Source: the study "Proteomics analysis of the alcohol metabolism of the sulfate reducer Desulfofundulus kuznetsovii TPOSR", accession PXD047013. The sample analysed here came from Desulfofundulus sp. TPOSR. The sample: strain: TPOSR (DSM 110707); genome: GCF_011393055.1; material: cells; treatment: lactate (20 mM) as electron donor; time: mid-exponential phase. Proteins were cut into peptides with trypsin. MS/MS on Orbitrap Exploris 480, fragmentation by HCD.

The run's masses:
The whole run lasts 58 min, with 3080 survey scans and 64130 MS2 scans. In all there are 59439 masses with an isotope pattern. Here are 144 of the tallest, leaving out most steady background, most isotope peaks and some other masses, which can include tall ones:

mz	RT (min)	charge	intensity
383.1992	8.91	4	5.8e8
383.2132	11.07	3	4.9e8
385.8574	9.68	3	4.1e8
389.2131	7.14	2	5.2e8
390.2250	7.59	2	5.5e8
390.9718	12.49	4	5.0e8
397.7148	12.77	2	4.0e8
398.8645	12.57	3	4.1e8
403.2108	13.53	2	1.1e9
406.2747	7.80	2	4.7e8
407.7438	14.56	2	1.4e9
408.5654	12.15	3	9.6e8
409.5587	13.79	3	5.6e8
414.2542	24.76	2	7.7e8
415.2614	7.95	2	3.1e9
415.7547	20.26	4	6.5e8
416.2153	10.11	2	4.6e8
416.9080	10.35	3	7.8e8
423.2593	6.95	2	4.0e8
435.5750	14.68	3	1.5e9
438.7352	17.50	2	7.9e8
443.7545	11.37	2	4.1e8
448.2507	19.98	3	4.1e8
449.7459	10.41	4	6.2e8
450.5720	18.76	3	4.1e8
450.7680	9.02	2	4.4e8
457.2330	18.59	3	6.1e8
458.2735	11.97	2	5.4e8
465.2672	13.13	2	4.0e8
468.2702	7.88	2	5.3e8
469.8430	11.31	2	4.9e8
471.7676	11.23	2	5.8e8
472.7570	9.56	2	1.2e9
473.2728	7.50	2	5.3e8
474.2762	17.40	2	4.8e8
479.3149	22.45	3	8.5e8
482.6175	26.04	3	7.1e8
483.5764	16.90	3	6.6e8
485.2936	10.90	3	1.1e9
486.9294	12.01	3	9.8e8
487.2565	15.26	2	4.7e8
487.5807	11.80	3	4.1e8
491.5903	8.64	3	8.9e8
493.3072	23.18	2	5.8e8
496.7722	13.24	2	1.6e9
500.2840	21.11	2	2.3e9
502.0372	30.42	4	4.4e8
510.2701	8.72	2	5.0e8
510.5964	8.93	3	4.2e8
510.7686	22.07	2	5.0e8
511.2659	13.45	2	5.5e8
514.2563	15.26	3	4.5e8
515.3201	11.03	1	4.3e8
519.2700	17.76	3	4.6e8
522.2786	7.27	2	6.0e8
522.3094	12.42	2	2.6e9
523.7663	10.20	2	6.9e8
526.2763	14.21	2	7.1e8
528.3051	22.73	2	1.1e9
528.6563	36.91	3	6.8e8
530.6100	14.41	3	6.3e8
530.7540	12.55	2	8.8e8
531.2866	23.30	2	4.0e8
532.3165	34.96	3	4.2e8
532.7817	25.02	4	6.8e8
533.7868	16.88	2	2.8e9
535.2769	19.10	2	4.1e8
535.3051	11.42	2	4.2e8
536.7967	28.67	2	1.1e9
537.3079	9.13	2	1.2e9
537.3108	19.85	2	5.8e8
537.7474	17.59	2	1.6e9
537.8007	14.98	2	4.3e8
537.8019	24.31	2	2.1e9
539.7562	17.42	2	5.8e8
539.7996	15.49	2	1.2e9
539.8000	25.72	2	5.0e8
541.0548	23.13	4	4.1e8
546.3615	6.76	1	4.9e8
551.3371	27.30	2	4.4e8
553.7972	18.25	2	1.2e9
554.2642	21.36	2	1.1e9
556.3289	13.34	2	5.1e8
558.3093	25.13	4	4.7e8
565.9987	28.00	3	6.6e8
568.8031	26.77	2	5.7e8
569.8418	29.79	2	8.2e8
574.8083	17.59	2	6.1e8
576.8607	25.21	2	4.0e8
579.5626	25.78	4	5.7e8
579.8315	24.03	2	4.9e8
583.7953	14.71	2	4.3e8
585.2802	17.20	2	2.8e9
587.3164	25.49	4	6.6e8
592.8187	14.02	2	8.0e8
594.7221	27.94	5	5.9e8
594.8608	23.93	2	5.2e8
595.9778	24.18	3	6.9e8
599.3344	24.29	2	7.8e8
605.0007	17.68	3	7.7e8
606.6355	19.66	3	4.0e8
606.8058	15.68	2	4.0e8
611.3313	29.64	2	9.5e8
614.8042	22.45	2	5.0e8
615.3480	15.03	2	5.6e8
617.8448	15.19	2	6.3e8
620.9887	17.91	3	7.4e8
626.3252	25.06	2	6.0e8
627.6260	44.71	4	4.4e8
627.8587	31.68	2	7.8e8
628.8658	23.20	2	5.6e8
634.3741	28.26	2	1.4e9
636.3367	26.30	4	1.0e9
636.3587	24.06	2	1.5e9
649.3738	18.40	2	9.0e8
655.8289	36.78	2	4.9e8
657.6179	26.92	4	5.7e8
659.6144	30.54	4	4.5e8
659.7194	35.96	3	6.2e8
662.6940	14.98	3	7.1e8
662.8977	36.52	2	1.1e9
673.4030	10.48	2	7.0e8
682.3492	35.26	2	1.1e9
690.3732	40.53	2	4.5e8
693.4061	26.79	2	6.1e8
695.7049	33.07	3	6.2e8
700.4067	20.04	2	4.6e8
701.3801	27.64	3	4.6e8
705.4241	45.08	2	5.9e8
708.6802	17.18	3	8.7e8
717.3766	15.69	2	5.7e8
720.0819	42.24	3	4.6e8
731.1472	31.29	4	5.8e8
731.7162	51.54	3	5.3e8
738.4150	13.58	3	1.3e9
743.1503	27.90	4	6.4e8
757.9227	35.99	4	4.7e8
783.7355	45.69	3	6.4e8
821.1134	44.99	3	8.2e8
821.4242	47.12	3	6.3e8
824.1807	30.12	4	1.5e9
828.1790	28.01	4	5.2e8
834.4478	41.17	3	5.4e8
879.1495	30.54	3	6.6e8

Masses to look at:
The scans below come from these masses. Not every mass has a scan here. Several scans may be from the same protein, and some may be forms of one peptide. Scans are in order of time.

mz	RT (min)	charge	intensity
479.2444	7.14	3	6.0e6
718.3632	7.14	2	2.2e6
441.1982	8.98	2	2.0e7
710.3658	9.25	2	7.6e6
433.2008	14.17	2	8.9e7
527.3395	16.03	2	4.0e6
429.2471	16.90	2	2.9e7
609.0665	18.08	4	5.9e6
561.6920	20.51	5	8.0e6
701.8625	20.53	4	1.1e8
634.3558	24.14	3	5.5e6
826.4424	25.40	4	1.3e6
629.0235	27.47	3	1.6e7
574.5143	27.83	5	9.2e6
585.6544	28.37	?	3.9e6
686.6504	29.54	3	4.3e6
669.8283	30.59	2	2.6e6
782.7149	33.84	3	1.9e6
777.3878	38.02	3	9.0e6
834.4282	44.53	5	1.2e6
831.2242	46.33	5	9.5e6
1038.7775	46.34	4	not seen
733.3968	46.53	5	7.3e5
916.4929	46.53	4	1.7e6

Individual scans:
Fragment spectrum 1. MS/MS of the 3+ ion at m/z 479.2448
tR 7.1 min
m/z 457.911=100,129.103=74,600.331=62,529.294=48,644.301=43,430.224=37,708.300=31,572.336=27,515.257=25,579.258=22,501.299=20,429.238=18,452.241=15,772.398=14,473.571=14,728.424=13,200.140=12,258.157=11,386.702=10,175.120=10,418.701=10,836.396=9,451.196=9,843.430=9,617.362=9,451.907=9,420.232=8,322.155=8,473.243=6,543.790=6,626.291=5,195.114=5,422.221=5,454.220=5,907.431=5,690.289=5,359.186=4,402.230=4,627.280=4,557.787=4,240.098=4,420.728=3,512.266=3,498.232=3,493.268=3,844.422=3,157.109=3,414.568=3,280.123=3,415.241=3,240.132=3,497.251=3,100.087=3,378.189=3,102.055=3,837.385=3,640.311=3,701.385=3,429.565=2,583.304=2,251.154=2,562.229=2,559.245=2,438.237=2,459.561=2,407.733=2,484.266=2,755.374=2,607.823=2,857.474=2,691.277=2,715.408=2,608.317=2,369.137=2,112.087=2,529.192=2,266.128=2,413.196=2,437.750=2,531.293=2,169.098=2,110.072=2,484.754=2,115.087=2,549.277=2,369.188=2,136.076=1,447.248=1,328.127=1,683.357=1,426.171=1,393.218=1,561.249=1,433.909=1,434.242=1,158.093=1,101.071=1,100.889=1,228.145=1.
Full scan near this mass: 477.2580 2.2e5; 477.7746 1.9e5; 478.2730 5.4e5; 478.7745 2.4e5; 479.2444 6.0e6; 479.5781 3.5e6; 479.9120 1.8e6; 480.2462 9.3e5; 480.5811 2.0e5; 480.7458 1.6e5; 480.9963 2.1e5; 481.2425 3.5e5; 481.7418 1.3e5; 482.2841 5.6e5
Likeliest peptide: RAMAVAKEQEM(+15.99)R, probability 99%
Source protein: Flotillin-like protein FloA (floA, A0A1M6AAI3, Desulfofundulus thermosubterraneus)
Peak annotations:
y1: 175.120
y2: 322.155
y3: 451.196
y4: 579.258
y5: 708.300
y6: 836.396
y6^2: 418.701
y7: 907.431
y7^2: 454.220
y11^2: 640.311
b2: 228.145
b3: 359.186
b4: 430.224
b5: 529.294
b6: 600.331
b7: 728.424
b8: 857.474
b8^2: 429.238
b9^2: 493.268
b10^2: 557.787
y1-18: 157.109
y1-17: 158.093
y2-64: 258.157
y4-64: 515.257
y4-18: 561.249
y4-17: 562.229
y5-64: 644.301
y5-18: 690.289
y5-17: 691.277
y6-64: 772.398
y6-64^2: 386.702
y7-64: 843.430
y7-64^2: 422.221
y11-64^2: 608.317
b4-17: 413.196
b5-17: 512.266
b6-17: 583.304
b8-18^2: 420.232
b8-17^2: 420.728
b9-18^2: 484.266
b9-17^2: 484.754
b10-17^2: 549.277
a4: 402.230
a5: 501.299
a6: 572.336
prec-64^3: 457.911
prec-18^3: 473.243
prec-17^3: 473.571
int. AK: 200.140
Imm-Q: 101.071
Imm-E: 102.055
Imm-R-17: 112.087

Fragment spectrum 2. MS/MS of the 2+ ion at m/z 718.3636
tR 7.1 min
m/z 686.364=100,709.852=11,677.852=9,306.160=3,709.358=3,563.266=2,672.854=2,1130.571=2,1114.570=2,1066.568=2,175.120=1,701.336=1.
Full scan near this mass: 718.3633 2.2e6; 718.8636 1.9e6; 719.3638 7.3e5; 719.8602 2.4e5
Likeliest peptide: RAM(+15.99)AVAKEQEMR, probability 90%
Source protein: Flotillin-like protein FloA (floA, A0A1M6AAI3, Desulfofundulus thermosubterraneus)
Peak annotations:
y1: 175.120
y2: 306.160
y4: 563.266
b10: 1130.571
b10-64: 1066.568
prec-64^2: 686.364
prec-18^2: 709.358
prec-17^2: 709.852

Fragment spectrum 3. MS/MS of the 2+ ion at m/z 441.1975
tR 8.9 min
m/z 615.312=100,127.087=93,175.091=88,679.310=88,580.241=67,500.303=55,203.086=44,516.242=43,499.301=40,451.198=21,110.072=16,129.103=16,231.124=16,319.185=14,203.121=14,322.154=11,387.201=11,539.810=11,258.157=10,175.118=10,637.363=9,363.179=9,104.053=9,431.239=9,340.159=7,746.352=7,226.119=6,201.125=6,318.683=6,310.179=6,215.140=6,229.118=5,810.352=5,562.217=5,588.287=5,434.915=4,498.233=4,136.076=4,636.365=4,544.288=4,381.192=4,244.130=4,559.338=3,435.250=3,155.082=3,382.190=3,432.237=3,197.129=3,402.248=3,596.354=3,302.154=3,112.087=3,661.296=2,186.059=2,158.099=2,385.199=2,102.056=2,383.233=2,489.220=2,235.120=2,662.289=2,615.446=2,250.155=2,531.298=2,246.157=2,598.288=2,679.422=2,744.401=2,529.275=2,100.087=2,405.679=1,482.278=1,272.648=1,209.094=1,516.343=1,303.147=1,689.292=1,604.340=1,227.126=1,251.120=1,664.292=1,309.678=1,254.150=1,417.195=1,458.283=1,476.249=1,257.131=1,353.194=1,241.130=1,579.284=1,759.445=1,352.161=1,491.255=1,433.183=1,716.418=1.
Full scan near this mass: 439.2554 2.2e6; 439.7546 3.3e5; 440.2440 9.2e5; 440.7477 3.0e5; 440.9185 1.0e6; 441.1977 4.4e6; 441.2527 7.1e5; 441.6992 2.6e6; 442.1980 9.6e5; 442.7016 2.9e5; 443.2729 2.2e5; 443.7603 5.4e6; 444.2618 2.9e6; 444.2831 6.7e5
Likeliest peptide: AMVEEM(+15.99)R, probability 99%
Source protein: Flotillin-like protein FloA (floA, A0A1M6AAI3, Desulfofundulus thermosubterraneus)
Peak annotations:
y1: 175.118
y2: 322.154
y3: 451.198
y4: 580.241
y5: 679.310
y5^2: 340.159
y6: 810.352
y6^2: 405.679
b2: 203.086
b3: 302.154
y2-64: 258.157
y3-64: 387.201
y3-18: 433.183
y4-64: 516.242
y5-64: 615.312
y5-18: 661.296
y5-17: 662.289
y6-64: 746.352
a2: 175.091
Imm-E: 102.056
Imm-M: 104.053
Imm-R-17: 112.087

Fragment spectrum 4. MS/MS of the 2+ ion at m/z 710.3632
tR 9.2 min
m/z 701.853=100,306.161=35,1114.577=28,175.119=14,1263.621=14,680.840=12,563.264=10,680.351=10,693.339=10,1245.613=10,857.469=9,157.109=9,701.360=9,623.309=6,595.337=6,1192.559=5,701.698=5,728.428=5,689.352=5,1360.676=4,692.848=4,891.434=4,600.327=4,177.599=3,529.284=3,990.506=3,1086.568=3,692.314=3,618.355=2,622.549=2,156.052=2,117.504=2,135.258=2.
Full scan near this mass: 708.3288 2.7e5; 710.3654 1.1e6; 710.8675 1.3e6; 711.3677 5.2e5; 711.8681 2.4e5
Against scan 1, the neutral mass is about 16.00 Da lighter. Recurring here: that scan's b5, b6, b7, b8 and y1. Moved by the same mass: scan 1's y2 to 306.161, y4 to 563.264, y5 to 692.314, y7 to 891.434.
Likeliest peptide: RAMAVAKEQEMR, probability 99%
Source protein: Flotillin-like protein FloA (floA, A0A1M6AAI3, Desulfofundulus thermosubterraneus)
Peak annotations:
y1: 175.119
y2: 306.161
y4: 563.264
y5: 692.314
y7: 891.434
y8: 990.506
y11: 1263.621
b5: 529.284
b6: 600.327
b7: 728.428
b8: 857.469
b10: 1114.577
b11: 1245.613
b11^2: 623.309
y1-18: 157.109
a10: 1086.568
prec-18^2: 701.360
prec-17^2: 701.853

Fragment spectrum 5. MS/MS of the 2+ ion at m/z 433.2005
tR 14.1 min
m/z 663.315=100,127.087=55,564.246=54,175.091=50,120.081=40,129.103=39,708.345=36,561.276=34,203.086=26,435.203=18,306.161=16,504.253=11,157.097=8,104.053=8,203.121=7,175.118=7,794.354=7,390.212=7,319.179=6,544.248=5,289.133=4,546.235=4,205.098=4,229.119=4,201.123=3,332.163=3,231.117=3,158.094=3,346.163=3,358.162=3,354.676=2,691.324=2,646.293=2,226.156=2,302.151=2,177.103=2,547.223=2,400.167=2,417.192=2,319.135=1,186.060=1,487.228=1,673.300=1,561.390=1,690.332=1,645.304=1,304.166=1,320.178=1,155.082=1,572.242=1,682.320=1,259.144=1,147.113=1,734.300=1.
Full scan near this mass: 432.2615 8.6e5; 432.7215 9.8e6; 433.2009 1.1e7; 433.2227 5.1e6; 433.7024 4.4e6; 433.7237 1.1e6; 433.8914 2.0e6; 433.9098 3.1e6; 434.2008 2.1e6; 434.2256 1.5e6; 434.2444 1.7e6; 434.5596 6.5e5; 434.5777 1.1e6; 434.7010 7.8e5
Compared with scan 3, this peptide measures about 15.99 Da lighter. Shared peaks include that scan's b2, b3 and y1. Moved by the same mass, divided by the ion's charge: that scan's y2 to 306.161, y3 to 435.203, y4 to 564.246, y5 to 663.315, y5^2 to 332.163.
Likeliest peptide: AMVEEMR, probability 99%
Source protein: Flotillin-like protein FloA (floA, A0A1M6AAI3, Desulfofundulus thermosubterraneus)
Peak annotations:
y1: 175.118
y2: 306.161
y3: 435.203
y4: 564.246
y5: 663.315
y5^2: 332.163
y6: 794.354
b2: 203.086
b3: 302.151
y1-17: 158.094
y2-17: 289.133
y3-18: 417.192
y4-18: 546.235
y4-17: 547.223
y5-18: 645.304
y5-17: 646.293
a2: 175.091
int. VE-28: 201.123
int. MV-28: 203.121
int. VE: 229.119
int. MV: 231.117
int. VEE: 358.162
Imm-M: 104.053

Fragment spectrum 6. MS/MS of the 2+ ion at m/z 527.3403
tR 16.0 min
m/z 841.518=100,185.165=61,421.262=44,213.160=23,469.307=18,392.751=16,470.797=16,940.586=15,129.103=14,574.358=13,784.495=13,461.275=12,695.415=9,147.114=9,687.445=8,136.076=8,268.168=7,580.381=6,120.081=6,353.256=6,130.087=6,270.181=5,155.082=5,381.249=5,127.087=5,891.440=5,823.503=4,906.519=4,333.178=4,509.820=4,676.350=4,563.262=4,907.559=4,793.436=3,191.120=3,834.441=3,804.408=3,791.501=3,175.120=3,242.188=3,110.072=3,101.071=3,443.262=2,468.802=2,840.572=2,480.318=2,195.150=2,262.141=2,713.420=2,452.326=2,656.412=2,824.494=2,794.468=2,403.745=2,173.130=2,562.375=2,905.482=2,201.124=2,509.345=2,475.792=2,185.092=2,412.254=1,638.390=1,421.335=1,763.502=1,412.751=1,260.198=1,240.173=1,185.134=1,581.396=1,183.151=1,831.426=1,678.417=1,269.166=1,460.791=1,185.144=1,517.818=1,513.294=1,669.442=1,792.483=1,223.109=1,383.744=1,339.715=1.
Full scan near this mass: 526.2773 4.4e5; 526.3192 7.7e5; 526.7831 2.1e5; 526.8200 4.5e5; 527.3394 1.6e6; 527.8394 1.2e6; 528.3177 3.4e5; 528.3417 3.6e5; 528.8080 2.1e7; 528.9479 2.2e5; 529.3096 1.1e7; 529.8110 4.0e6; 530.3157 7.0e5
Likeliest peptide: IVGPLIKADK, probability 99%
Source protein: Flotillin-like protein FloA (floA, A0A1M6AAI3, Desulfofundulus thermosubterraneus)
Peak annotations:
y1: 147.114
y2: 262.141
y3: 333.178
y4: 461.275
y5: 574.358
y6: 687.445
y7: 784.495
y7^2: 392.751
y8: 841.518
y8^2: 421.262
y9: 940.586
y9^2: 470.797
b2: 213.160
b3: 270.181
b5: 480.318
b9: 907.559
y1-18: 129.103
y1-17: 130.087
y4-18: 443.262
y7-18^2: 383.744
y8-18: 823.503
y8-17: 824.494
y8-18^2: 412.254
y8-17^2: 412.751
b2-18: 195.150
a2: 185.165
a3: 242.188
a5: 452.326
int. GP-28: 127.087
int. GP: 155.082
int. GPL: 268.168
int. GPLI: 381.249
int. PLIKAD: 638.390

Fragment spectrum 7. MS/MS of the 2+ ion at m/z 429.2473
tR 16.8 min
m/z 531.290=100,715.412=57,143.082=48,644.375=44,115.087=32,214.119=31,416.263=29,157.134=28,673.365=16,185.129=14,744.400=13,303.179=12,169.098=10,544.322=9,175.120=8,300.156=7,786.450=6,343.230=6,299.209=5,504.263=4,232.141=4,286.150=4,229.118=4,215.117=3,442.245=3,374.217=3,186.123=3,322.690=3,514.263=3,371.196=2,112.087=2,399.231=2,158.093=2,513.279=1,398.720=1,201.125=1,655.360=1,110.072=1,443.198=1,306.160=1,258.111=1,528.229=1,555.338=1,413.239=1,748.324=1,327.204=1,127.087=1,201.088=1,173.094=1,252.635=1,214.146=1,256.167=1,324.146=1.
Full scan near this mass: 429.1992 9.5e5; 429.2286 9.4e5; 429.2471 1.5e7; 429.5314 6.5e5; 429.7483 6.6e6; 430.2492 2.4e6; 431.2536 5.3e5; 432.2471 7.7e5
Likeliest peptide: AAAIDLAGR, probability 99%
Source protein: Flotillin-like protein FloA (floA, A0A1M6AAI3, Desulfofundulus thermosubterraneus)
Peak annotations:
y1: 175.120
y2: 232.141
y3: 303.179
y4: 416.263
y5: 531.290
y6: 644.375
y6^2: 322.690
y7: 715.412
y8: 786.450
b2: 143.082
b3: 214.119
b4: 327.204
y1-17: 158.093
y2-17: 215.117
y3-17: 286.150
y5-18: 513.279
y5-17: 514.263
a2: 115.087
a3: 186.123
a4: 299.209
int. AI-28: 157.134
int. AI: 185.129
int. ID-28: 201.125
int. ID: 229.118
int. AAI: 256.167
int. AID: 300.156
int. AAID: 371.196
int. AIDL: 413.239
Imm-R-17: 112.087

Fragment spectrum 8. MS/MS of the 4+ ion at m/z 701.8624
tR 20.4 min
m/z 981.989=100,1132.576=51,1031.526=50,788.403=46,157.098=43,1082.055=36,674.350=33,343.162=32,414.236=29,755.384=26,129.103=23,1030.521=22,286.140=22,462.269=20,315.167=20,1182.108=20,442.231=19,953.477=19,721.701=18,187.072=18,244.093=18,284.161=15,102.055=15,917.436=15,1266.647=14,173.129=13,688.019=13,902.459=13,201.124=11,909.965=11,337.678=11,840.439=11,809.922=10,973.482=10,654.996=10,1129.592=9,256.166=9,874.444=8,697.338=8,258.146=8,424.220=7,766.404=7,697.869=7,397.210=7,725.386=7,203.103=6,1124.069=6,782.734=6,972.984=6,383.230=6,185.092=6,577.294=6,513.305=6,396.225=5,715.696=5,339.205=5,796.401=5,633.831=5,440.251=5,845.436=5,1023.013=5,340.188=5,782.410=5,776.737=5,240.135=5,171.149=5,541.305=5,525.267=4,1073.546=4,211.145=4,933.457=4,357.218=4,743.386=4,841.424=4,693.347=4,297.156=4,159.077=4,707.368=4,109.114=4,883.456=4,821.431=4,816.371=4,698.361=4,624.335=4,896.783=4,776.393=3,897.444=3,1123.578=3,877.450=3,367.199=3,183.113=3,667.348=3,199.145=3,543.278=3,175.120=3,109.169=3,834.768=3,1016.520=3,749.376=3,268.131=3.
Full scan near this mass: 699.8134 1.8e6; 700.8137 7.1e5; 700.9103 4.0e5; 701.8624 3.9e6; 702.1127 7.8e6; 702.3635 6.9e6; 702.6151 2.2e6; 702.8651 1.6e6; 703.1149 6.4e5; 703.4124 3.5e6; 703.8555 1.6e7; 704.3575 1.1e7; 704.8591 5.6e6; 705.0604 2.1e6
Likeliest peptide: VGEGVVTTVGSAESHKHVLENPDSISR, probability 99%
Source protein: Flotillin-like protein FloA (floA, A0A1M6AAI3, Desulfofundulus thermosubterraneus)
Peak annotations:
y1: 175.120
y4: 462.269
y5: 577.294
y6: 674.350
y6^2: 337.678
y8: 917.436
y9: 1030.521
y10: 1129.592
y11: 1266.647
y11^2: 633.831
y12^2: 697.869
y13^2: 766.404
y14^2: 809.922
y15^2: 874.444
y16^2: 909.965
y17^2: 953.477
y18^2: 981.989
y18^3: 654.996
y19^2: 1031.526
y19^3: 688.019
y20^2: 1082.055
y20^3: 721.701
y21^2: 1132.576
y21^3: 755.384
y22^2: 1182.108
y23^3: 821.431
y24^3: 840.439
y25^3: 883.456
y26^3: 902.459
b2: 157.098
b3: 286.140
b4: 343.162
b5: 442.231
b6: 541.305
b26^3: 877.450
y18-18^2: 972.984
y18-17^2: 973.482
y19-17^2: 1023.013
y20-17^2: 1073.546
y21-18^2: 1123.578
y21-17^2: 1124.069
b3-18: 268.131
b5-18: 424.220
b7-18: 624.335
b8-18: 725.386
a2: 129.103
a3: 258.146
a4: 315.167
a5: 414.236
a6: 513.305
int. SA: 159.077
int. VV-28: 171.149
int. VT-28: 173.129
int. VT-18: 183.113
int. TT-18: 185.092
int. GE: 187.072
int. VV: 199.145
int. VT: 201.124
int. TT: 203.103
int. EN: 244.093
int. GVV: 256.166
int. GVVT: 357.218
Imm-E: 102.055

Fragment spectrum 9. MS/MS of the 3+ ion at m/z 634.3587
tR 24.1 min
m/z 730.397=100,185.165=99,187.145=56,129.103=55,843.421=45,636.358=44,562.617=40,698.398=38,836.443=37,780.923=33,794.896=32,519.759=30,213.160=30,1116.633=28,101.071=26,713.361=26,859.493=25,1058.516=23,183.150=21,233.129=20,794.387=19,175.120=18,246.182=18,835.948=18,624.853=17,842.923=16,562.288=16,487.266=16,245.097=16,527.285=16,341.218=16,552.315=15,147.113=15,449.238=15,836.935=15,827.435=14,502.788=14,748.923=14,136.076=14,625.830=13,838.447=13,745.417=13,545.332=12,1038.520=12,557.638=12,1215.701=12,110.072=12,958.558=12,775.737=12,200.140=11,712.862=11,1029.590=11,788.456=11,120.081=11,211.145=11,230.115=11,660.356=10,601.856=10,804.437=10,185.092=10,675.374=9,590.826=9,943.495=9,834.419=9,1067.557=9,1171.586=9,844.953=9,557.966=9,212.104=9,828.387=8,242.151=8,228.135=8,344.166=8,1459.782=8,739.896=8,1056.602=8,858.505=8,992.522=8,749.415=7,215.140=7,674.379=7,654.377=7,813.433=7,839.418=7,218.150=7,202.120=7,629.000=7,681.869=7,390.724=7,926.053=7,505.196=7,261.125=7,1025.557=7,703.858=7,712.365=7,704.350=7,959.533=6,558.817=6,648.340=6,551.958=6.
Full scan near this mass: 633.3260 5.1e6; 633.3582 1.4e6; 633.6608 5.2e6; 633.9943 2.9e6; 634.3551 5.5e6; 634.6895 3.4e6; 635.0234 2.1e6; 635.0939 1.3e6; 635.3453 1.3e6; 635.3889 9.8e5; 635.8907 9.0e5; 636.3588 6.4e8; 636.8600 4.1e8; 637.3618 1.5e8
Likeliest peptide: VIQTPM(+15.99)VSAVAKDGIEVK, probability 90%
Source protein: Flotillin-like protein FloA (floA, A0A1M6AAI3, Desulfofundulus thermosubterraneus)
Peak annotations:
y1: 147.113
y2: 246.182
y5: 545.332
y6: 660.356
y7: 788.456
y8: 859.493
y9: 958.558
y10: 1029.590
y11: 1116.633
y11^2: 558.817
y12: 1215.701
y13^2: 681.869
y14: 1459.782
y14^2: 730.397
y15^2: 780.923
y16^2: 844.953
b2: 213.160
b3: 341.218
b9: 943.495
y1-18: 129.103
y14-64^2: 698.398
y15-64^2: 748.923
y16-18^2: 835.948
y16-17^2: 836.443
a2: 185.165
int. AVA: 242.151
int. PM(+15.99)V: 344.166
Imm-Q: 101.071

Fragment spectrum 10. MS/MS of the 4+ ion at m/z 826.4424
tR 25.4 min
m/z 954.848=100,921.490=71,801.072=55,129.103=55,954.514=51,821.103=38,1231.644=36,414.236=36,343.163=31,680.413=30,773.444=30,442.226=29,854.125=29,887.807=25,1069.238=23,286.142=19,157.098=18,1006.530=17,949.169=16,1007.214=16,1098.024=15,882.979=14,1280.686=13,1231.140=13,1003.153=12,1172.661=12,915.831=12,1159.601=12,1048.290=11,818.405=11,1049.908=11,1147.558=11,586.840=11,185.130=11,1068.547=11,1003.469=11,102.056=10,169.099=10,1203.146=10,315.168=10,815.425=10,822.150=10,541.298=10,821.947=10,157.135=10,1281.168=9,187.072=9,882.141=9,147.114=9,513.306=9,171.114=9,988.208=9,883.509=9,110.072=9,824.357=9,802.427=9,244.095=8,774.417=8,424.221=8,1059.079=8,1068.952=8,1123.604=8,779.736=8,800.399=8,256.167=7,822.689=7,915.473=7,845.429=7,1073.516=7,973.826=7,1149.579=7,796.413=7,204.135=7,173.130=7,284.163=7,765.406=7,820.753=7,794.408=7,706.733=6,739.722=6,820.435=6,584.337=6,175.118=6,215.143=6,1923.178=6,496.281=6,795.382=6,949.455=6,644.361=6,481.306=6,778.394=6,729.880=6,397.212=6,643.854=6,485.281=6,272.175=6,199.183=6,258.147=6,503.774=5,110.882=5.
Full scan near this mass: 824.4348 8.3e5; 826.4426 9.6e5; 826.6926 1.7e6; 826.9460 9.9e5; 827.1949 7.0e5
Compared with scan 8, the neutral mass is about 498.32 Da heavier. Shared peaks include scan 8's b2, b3, b4, b5 and b6. Shifted by that mass, divided by the ion's charge: scan 8's y6 to 1172.661 (y11 here), y6^2 to 586.840 (y11^2 here), y11^2 to 882.979 (y16^2 here), y14^2 to 1059.079 (y19^2 here), y15^2 to 1123.604 (y20^2 here).
Likeliest peptide: VGEGVVTTVGSAESHKHVLENPDSISRTVLGK, probability 99%
Source protein: Flotillin-like protein FloA (floA, A0A1M6AAI3, Desulfofundulus thermosubterraneus)
Peak annotations:
y1: 147.114
y2: 204.135
y11: 1172.661
y11^2: 586.840
y12^2: 643.854
y16^2: 882.979
y19^2: 1059.079
y20^2: 1123.604
y23^2: 1231.140
y23^3: 821.103
y24^2: 1280.686
y24^3: 854.125
y25^3: 887.807
y26^3: 921.490
y27^3: 954.514
y29^3: 1006.530
y31^3: 1068.547
b2: 157.098
b3: 286.142
b4: 343.163
b5: 442.226
b6: 541.298
b5-18: 424.221
a2: 129.103
a3: 258.147
a4: 315.168
a5: 414.236
a6: 513.306
prec-18^4: 821.947
int. GEG: 244.095
int. GVV: 256.167
Imm-E: 102.056
Imm-H: 110.072
y12^2+i: 644.361
y27^3+i: 954.848
y23^2+i: 1231.644

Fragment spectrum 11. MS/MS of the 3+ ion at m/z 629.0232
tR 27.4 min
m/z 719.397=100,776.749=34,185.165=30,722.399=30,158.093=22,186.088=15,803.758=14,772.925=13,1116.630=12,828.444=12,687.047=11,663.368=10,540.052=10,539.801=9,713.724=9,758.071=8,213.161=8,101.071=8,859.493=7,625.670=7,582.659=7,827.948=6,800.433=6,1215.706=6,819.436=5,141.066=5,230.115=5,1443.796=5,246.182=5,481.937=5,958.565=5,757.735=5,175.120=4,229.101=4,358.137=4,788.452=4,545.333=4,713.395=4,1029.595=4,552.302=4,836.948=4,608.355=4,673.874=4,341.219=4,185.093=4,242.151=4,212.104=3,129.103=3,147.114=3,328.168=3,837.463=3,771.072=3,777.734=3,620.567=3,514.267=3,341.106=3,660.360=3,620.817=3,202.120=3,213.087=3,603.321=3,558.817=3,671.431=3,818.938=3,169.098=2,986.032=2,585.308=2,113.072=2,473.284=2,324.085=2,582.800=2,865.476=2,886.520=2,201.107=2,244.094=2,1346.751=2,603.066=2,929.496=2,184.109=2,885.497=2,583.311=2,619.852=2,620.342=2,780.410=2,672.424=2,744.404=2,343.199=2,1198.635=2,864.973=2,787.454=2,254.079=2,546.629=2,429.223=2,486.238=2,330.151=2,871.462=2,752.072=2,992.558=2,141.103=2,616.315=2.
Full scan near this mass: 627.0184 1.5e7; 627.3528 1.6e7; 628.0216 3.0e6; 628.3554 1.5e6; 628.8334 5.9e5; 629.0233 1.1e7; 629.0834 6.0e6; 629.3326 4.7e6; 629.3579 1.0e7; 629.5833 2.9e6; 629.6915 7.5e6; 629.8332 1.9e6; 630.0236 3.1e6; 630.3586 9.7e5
Against scan 9, the neutral mass is about 16.01 Da lighter. Shared peaks include scan 9's y6, y7, y8, y9, y10, y11, y11^2 and y12. Shifted by that mass, divided by the ion's charge: that scan's y13^2 to 673.874, y14 to 1443.796, y14^2 to 722.399, y15^2 to 772.925, y16^2 to 836.948.
Likeliest peptide: VIQTPMVSAVAKDGIEVK, probability 99%
Source protein: Flotillin-like protein FloA (floA, A0A1M6AAI3, Desulfofundulus thermosubterraneus)
Peak annotations:
y1: 147.114
y2: 246.182
y5: 545.333
y6: 660.360
y7: 788.452
y8: 859.493
y9: 958.565
y10: 1029.595
y11: 1116.630
y11^2: 558.817
y12: 1215.706
y12^2: 608.355
y13: 1346.751
y13^2: 673.874
y14: 1443.796
y14^2: 722.399
y15^2: 772.925
y16^2: 836.948
b2: 213.161
b3: 341.219
y1-18: 129.103
y14-18^2: 713.395
y16-18^2: 827.948
y16-17^2: 828.444
a2: 185.165
int. AVA: 242.151
int. PMV: 328.168
int. TPM: 330.151
int. IQT: 343.199
int. PMVSA: 486.238
int. PMVSAV: 585.308
Imm-Q: 101.071

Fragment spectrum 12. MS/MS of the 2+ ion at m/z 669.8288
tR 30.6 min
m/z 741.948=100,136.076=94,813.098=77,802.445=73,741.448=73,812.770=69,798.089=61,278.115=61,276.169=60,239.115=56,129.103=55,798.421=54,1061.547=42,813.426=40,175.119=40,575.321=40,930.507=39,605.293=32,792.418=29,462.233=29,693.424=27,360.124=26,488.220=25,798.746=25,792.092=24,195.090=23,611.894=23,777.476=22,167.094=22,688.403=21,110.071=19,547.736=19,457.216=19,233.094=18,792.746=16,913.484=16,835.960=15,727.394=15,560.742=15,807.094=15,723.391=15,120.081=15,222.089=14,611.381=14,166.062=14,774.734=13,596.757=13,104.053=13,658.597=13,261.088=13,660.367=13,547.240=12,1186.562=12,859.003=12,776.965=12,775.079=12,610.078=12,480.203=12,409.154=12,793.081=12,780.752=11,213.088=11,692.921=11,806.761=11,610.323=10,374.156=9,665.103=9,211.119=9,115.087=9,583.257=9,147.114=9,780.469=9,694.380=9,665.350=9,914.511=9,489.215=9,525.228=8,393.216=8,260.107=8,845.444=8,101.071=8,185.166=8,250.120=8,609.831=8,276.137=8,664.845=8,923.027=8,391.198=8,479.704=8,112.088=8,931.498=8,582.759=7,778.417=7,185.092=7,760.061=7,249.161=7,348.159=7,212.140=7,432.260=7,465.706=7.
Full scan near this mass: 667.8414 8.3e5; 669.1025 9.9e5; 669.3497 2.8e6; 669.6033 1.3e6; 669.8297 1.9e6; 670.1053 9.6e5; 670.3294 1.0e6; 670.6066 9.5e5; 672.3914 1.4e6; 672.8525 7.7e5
Likeliest peptide: YNMQNLLADTR, probability 99%
Source protein: Flotillin-like protein FloA (floA, A0A1M6AAI3, Desulfofundulus thermosubterraneus)
Peak annotations:
y1: 175.119
y2: 276.169
y3: 391.198
y4: 462.233
y5: 575.321
y6: 688.403
y7: 802.445
y8: 930.507
y9: 1061.547
b2: 278.115
b3: 409.154
y7-17^2: 393.216
y8-17: 913.484
b2-18: 260.107
b2-17: 261.088
a2: 250.120
Imm-Q: 101.071
Imm-M: 104.053
Imm-R-17: 112.088
Imm-Y: 136.076

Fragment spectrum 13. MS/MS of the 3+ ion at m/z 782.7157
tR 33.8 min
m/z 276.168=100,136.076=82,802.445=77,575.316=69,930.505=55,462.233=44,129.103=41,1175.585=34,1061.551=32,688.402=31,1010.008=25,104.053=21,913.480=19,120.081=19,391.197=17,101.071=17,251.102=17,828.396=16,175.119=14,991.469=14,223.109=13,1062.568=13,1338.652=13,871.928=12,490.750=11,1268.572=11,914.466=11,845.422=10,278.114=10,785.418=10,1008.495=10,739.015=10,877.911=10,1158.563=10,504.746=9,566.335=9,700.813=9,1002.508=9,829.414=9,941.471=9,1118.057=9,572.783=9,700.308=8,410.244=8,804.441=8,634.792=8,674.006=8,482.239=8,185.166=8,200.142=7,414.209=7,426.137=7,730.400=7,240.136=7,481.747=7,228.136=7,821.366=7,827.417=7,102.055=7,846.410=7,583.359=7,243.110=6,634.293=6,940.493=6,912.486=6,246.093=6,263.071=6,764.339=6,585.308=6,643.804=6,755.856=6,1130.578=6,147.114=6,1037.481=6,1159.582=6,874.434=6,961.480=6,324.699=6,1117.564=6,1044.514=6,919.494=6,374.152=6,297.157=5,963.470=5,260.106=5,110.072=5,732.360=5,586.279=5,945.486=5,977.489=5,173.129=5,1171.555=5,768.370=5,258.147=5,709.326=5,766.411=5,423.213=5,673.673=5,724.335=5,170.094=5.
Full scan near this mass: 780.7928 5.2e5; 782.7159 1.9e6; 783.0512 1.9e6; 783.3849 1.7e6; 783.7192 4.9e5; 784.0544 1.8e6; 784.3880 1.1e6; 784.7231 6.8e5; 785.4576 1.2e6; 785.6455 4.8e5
Relative to scan 12, the neutral mass is about 1007.48 Da heavier. The peaks in common include that scan's y2, y3, y4, y5, y6, y7, y8 and y9.
Likeliest peptide: QGKLGVM(+15.99)DYYNMQNLLADTR, probability 99%
Source protein: Flotillin-like protein FloA (floA, A0A1M6AAI3, Desulfofundulus thermosubterraneus)
Peak annotations:
y1: 175.119
y2: 276.168
y3: 391.197
y4: 462.233
y5: 575.316
y6: 688.402
y7: 802.445
y8: 930.505
y9: 1061.551
y10: 1175.585
y11: 1338.652
b6: 583.359
b7: 730.400
b8: 845.422
b8^2: 423.213
b9: 1008.495
b9^2: 504.746
b10: 1171.555
b10^2: 586.279
y4-17^2: 223.109
y7-17: 785.418
y8-18: 912.486
y8-17: 913.480
y9-17: 1044.514
y10-17: 1158.563
b3-17: 297.157
b4-17: 410.244
b6-17: 566.335
b8-18: 827.417
b8-17: 828.396
b8-18^2: 414.209
b9-17: 991.469
b11-17: 1268.572
b11-18^2: 634.293
b11-17^2: 634.792
b12-17^2: 700.308
b13-17^2: 764.339
b14-17^2: 821.366
b15-17^2: 877.911
a1: 101.071
int. NL-28: 200.142
int. NL: 228.136
int. QN: 243.110
int. NM: 246.093
int. MQ: 260.106
int. M(+15.99)D: 263.071
int. YN: 278.114
int. NMQ: 374.152
int. M(+15.99)DY: 426.137
Imm-M: 104.053
Imm-Y: 136.076
b12-17^2+i: 700.813

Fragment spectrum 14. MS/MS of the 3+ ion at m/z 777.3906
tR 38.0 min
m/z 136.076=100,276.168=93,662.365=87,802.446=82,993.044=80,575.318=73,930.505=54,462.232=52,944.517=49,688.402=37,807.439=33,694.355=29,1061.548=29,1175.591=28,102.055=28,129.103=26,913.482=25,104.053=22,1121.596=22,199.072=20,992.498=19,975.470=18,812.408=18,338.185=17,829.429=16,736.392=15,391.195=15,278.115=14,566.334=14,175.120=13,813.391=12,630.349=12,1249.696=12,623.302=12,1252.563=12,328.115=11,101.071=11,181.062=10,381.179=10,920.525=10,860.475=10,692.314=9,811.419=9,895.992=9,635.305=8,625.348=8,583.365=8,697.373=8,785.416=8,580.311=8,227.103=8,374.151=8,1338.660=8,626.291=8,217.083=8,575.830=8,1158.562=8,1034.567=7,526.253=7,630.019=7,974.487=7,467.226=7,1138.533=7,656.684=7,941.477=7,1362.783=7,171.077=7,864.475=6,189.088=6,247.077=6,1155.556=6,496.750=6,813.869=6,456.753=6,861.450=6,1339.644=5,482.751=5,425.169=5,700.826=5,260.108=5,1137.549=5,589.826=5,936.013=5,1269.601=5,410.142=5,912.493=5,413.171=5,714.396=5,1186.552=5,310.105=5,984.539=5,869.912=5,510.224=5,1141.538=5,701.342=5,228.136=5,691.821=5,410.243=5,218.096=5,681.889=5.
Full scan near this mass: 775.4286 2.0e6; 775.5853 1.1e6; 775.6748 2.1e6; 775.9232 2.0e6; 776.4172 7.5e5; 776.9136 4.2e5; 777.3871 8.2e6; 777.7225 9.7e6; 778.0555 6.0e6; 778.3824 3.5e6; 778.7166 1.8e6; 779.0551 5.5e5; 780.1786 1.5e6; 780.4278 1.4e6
Against scan 13, this peptide measures about 15.98 Da lighter. Recurring here: that scan's y4, y5, y6, y7, y8, y9, y10 and y11. Shifted by that mass, divided by the ion's charge: that scan's b8 to 829.429, b9 to 992.498, b9^2 to 496.750, b10 to 1155.556.
Likeliest peptide: QGKLGVMDYYNMQNLLADTR, probability 90%
Source protein: Flotillin-like protein FloA (floA, A0A1M6AAI3, Desulfofundulus thermosubterraneus)
Peak annotations:
y1: 175.120
y2: 276.168
y3: 391.195
y4: 462.232
y5: 575.318
y6: 688.402
y7: 802.446
y8: 930.505
y9: 1061.548
y10: 1175.591
y11: 1338.660
b6: 583.365
b7: 714.396
b8: 829.429
b9: 992.498
b9^2: 496.750
b10: 1155.556
b11: 1269.601
b11^2: 635.305
b12^2: 700.826
y7-17: 785.416
y8-18: 912.493
y8-17: 913.482
y8-18^2: 456.753
y10-17: 1158.562
b4-17: 410.243
b6-17: 566.334
b7-17: 697.373
b8-18: 811.419
b8-17: 812.408
b9-18: 974.487
b9-17: 975.470
b10-18: 1137.549
b10-17: 1138.533
b11-17: 1252.563
b12-18^2: 691.821
b12-17^2: 692.314
b15-17^2: 869.912
a1: 101.071
int. NL: 228.136
int. MD: 247.077
int. MQ: 260.108
int. YN: 278.115
int. NMQ: 374.151
int. MDY: 410.142
Imm-M: 104.053
Imm-Y: 136.076
Likely interfering peptide: ESEPPADEIIKSNILNLEYR (3+), giving b2 217.083, y2 338.185, y3 467.226, y4 580.311, y5 694.355, y6 807.439, y7 920.525, y8 1034.567, y9 1121.596, y10 1249.696, y11 1362.783

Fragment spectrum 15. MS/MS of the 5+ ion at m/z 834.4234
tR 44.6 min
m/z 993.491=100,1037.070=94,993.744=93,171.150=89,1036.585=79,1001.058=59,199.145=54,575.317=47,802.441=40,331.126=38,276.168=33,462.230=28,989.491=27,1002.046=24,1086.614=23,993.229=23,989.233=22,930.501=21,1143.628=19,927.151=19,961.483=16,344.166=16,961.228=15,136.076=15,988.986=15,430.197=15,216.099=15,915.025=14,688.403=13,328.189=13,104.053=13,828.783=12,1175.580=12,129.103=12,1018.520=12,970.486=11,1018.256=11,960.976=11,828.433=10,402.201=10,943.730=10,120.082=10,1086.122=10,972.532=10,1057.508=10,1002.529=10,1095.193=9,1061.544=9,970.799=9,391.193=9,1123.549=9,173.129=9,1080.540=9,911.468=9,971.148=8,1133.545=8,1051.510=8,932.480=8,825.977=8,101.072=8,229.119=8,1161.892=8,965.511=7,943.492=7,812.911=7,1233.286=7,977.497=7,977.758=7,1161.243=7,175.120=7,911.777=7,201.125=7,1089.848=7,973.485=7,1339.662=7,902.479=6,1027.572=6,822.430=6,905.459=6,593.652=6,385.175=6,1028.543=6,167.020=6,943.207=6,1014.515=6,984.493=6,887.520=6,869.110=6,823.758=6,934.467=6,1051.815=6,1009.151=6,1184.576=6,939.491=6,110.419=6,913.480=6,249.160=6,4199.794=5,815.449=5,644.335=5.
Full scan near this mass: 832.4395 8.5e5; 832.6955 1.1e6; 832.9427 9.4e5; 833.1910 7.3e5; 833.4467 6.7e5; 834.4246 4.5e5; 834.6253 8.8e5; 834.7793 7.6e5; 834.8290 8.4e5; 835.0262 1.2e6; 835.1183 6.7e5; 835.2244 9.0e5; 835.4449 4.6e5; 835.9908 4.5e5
Likeliest peptide: VVEAEAEVPRAMAEALRQGKLGVM(+15.99)DYYNMQNLLADTR, probability 45%; or VVEAEAEVPRAM(+15.99)AEALRQGKLGVMDYYNMQNLLADTR, probability 45%
Source protein: Flotillin-like protein FloA (floA, A0A1M6AAI3, Desulfofundulus thermosubterraneus)
Peak annotations for the leading candidate:
y1: 175.120
y2: 276.168
y3: 391.193
y4: 462.230
y5: 575.317
y6: 688.403
y7: 802.441
y8: 930.501
y9: 1061.544
y10: 1175.580
b2: 199.145
b3: 328.189
y8-17: 913.480
a2: 171.150
Imm-Q: 101.072
Imm-M: 104.053
Imm-Y: 136.076

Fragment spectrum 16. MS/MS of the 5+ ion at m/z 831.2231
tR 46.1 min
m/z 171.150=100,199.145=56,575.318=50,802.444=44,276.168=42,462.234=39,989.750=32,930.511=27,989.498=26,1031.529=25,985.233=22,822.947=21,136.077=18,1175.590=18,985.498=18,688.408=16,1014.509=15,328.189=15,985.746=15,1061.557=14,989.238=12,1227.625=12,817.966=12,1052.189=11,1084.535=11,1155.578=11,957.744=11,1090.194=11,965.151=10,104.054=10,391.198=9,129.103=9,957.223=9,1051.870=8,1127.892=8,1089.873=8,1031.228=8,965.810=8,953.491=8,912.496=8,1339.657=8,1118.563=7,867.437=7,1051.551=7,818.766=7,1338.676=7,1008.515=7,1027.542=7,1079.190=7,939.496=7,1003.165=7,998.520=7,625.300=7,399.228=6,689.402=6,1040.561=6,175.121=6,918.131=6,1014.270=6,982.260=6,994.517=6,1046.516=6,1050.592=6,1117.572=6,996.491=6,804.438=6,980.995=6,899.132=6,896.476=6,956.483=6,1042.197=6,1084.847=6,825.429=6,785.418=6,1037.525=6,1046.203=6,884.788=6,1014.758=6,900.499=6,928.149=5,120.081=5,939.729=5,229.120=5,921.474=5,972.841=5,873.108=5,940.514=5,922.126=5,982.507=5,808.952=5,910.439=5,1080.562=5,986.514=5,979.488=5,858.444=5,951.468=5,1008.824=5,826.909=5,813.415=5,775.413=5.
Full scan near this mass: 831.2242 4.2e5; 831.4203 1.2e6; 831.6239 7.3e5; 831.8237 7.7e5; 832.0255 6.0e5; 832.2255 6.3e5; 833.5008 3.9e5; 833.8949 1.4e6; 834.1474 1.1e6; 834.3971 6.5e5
Compared with scan 14, this peptide measures about 1821.93 Da heavier. The peaks in common include that scan's y4, y5, y6, y7, y8, y9, y10 and y11.
Likeliest peptide: VVEAEAEVPRAMAEALRQGKLGVMDYYNMQNLLADTR, probability 90%
Source protein: Flotillin-like protein FloA (floA, A0A1M6AAI3, Desulfofundulus thermosubterraneus)
Peak annotations:
y1: 175.121
y2: 276.168
y3: 391.198
y4: 462.234
y5: 575.318
y6: 688.408
y7: 802.444
y8: 930.511
y9: 1061.557
y10: 1175.590
y11: 1338.676
b2: 199.145
b3: 328.189
b4: 399.228
b10: 1080.562
b30^3: 1117.572
b31^3: 1155.578
y7-17: 785.418
y8-18: 912.496
b16-17^2: 825.429
a2: 171.150
int. VE: 229.120
Imm-M: 104.054
Imm-Y: 136.077

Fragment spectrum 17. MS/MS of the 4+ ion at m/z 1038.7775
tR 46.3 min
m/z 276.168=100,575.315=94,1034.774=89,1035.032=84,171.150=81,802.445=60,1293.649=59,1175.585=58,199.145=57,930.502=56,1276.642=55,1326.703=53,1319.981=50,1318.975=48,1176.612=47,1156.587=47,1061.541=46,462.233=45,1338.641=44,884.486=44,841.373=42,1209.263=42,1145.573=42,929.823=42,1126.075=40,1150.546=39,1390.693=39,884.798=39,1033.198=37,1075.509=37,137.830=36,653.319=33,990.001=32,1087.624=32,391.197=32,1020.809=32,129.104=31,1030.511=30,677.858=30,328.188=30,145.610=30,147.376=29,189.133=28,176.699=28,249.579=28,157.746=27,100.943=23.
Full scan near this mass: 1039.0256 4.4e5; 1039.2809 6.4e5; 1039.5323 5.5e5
The same neutral mass as scan 16, at another charge and at about the same time. Recurring here: that scan's y2, y3, y4, y5, y7, y8, y9 and y10.
Likeliest peptide: VVEAEAEVPRAMAEALRQGKLGVMDYYNMQNLLADTR, probability 90%
Source protein: Flotillin-like protein FloA (floA, A0A1M6AAI3, Desulfofundulus thermosubterraneus)
Peak annotations:
y2: 276.168
y3: 391.197
y4: 462.233
y5: 575.315
y7: 802.445
y8: 930.502
y9: 1061.541
y10: 1175.585
y11: 1338.641
b2: 199.145
b3: 328.188
a2: 171.150

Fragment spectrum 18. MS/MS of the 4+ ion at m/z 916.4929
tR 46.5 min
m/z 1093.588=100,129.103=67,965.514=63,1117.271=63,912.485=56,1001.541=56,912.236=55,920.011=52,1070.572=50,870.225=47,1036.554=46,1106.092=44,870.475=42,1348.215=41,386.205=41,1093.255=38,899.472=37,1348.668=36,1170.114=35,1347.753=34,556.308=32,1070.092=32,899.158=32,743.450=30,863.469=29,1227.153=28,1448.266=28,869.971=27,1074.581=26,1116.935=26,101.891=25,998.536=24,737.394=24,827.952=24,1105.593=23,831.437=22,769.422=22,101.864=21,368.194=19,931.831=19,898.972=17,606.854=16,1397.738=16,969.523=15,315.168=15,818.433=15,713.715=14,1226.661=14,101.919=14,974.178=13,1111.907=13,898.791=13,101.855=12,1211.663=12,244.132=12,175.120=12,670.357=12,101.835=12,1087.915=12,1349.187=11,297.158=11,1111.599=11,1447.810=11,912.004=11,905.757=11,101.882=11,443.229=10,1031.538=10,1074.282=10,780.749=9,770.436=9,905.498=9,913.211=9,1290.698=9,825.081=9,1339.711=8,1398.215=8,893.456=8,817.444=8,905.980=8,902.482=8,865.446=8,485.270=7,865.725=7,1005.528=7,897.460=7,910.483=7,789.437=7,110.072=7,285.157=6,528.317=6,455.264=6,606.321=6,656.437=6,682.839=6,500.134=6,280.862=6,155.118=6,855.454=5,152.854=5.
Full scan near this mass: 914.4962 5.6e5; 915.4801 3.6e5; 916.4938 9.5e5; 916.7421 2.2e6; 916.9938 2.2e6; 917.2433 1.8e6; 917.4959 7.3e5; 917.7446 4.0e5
Likeliest peptide: ADKAGLNVTVNQLEAHYLAGGNVDRVVDALIAAER, probability 99%
Source protein: Flotillin-like protein FloA (floA, A0A1M6AAI3, Desulfofundulus thermosubterraneus)
Peak annotations:
y1: 175.120
y7: 743.450
y11^2: 606.854
y16^2: 827.952
y17^2: 863.469
y18^2: 920.011
y19^2: 1001.541
y20^3: 713.715
y21^2: 1105.593
y21^3: 737.394
y22^2: 1170.114
y23^2: 1226.661
y24^2: 1290.698
y26^3: 931.831
y27^3: 965.514
y28^3: 998.536
y29^3: 1036.554
y31^3: 1093.255
y32^3: 1116.935
y33^4: 869.971
b3: 315.168
b4: 386.205
b5: 443.229
b6: 556.308
b7: 670.357
b8: 769.422
b9: 870.475
b10^2: 485.270
b12^2: 606.321
b16^2: 831.437
b28^3: 974.178
b3-18: 297.158
b4-18: 368.194
a6: 528.317
prec-17^4: 912.236
int. DK: 244.132
int. GLN: 285.157
int. VNQL: 455.264
Imm-H: 110.072
y33^4+i: 870.225
prec-17^4+i: 912.485
y31^3+i: 1093.588
y21^2+i: 1106.092
y32^3+i: 1117.271
y23^2+i: 1227.153

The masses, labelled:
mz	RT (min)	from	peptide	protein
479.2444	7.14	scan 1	RAMAVAKEQEM(+15.99)R	floA
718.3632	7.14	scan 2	RAM(+15.99)AVAKEQEMR	floA
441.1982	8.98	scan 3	AMVEEM(+15.99)R	floA
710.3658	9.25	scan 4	RAMAVAKEQEMR	floA
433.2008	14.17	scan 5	AMVEEMR	floA
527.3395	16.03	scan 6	IVGPLIKADK	floA
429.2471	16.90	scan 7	AAAIDLAGR	floA
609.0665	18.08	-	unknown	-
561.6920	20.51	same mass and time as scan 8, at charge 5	VGEGVVTTVGSAESHKHVLENPDSISR	floA
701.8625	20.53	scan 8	VGEGVVTTVGSAESHKHVLENPDSISR	floA
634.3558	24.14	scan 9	VIQTPM(+15.99)VSAVAKDGIEVK	floA
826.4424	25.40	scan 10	VGEGVVTTVGSAESHKHVLENPDSISRTVLGK	floA
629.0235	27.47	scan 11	VIQTPMVSAVAKDGIEVK	floA
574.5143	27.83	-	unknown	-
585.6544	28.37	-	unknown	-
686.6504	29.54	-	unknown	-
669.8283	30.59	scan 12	YNMQNLLADTR	floA
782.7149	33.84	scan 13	QGKLGVM(+15.99)DYYNMQNLLADTR	floA
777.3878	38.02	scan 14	QGKLGVMDYYNMQNLLADTR	floA
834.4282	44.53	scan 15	VVEAEAEVPRAMAEALRQGKLGVM(+15.99)DYYNMQNLLADTR (site uncertain)	floA
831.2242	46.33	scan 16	VVEAEAEVPRAMAEALRQGKLGVMDYYNMQNLLADTR	floA
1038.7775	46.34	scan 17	VVEAEAEVPRAMAEALRQGKLGVMDYYNMQNLLADTR	floA
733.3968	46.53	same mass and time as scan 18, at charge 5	ADKAGLNVTVNQLEAHYLAGGNVDRVVDALIAAER	floA
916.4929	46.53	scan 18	ADKAGLNVTVNQLEAHYLAGGNVDRVVDALIAAER	floA

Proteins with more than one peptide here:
- Scans 1, 2, 3, 4, 5, 6, 7, 8, 9, 10, 11, 12, 13, 14, 15, 16, 17 and 18: 11 peptides of Flotillin-like protein FloA (floA, A0A1M6AAI3, Desulfofundulus thermosubterraneus). These scans cover residues 60-101, 111-119, 133-150, 177-208, 256-274 and 277-313 of its 338 residues.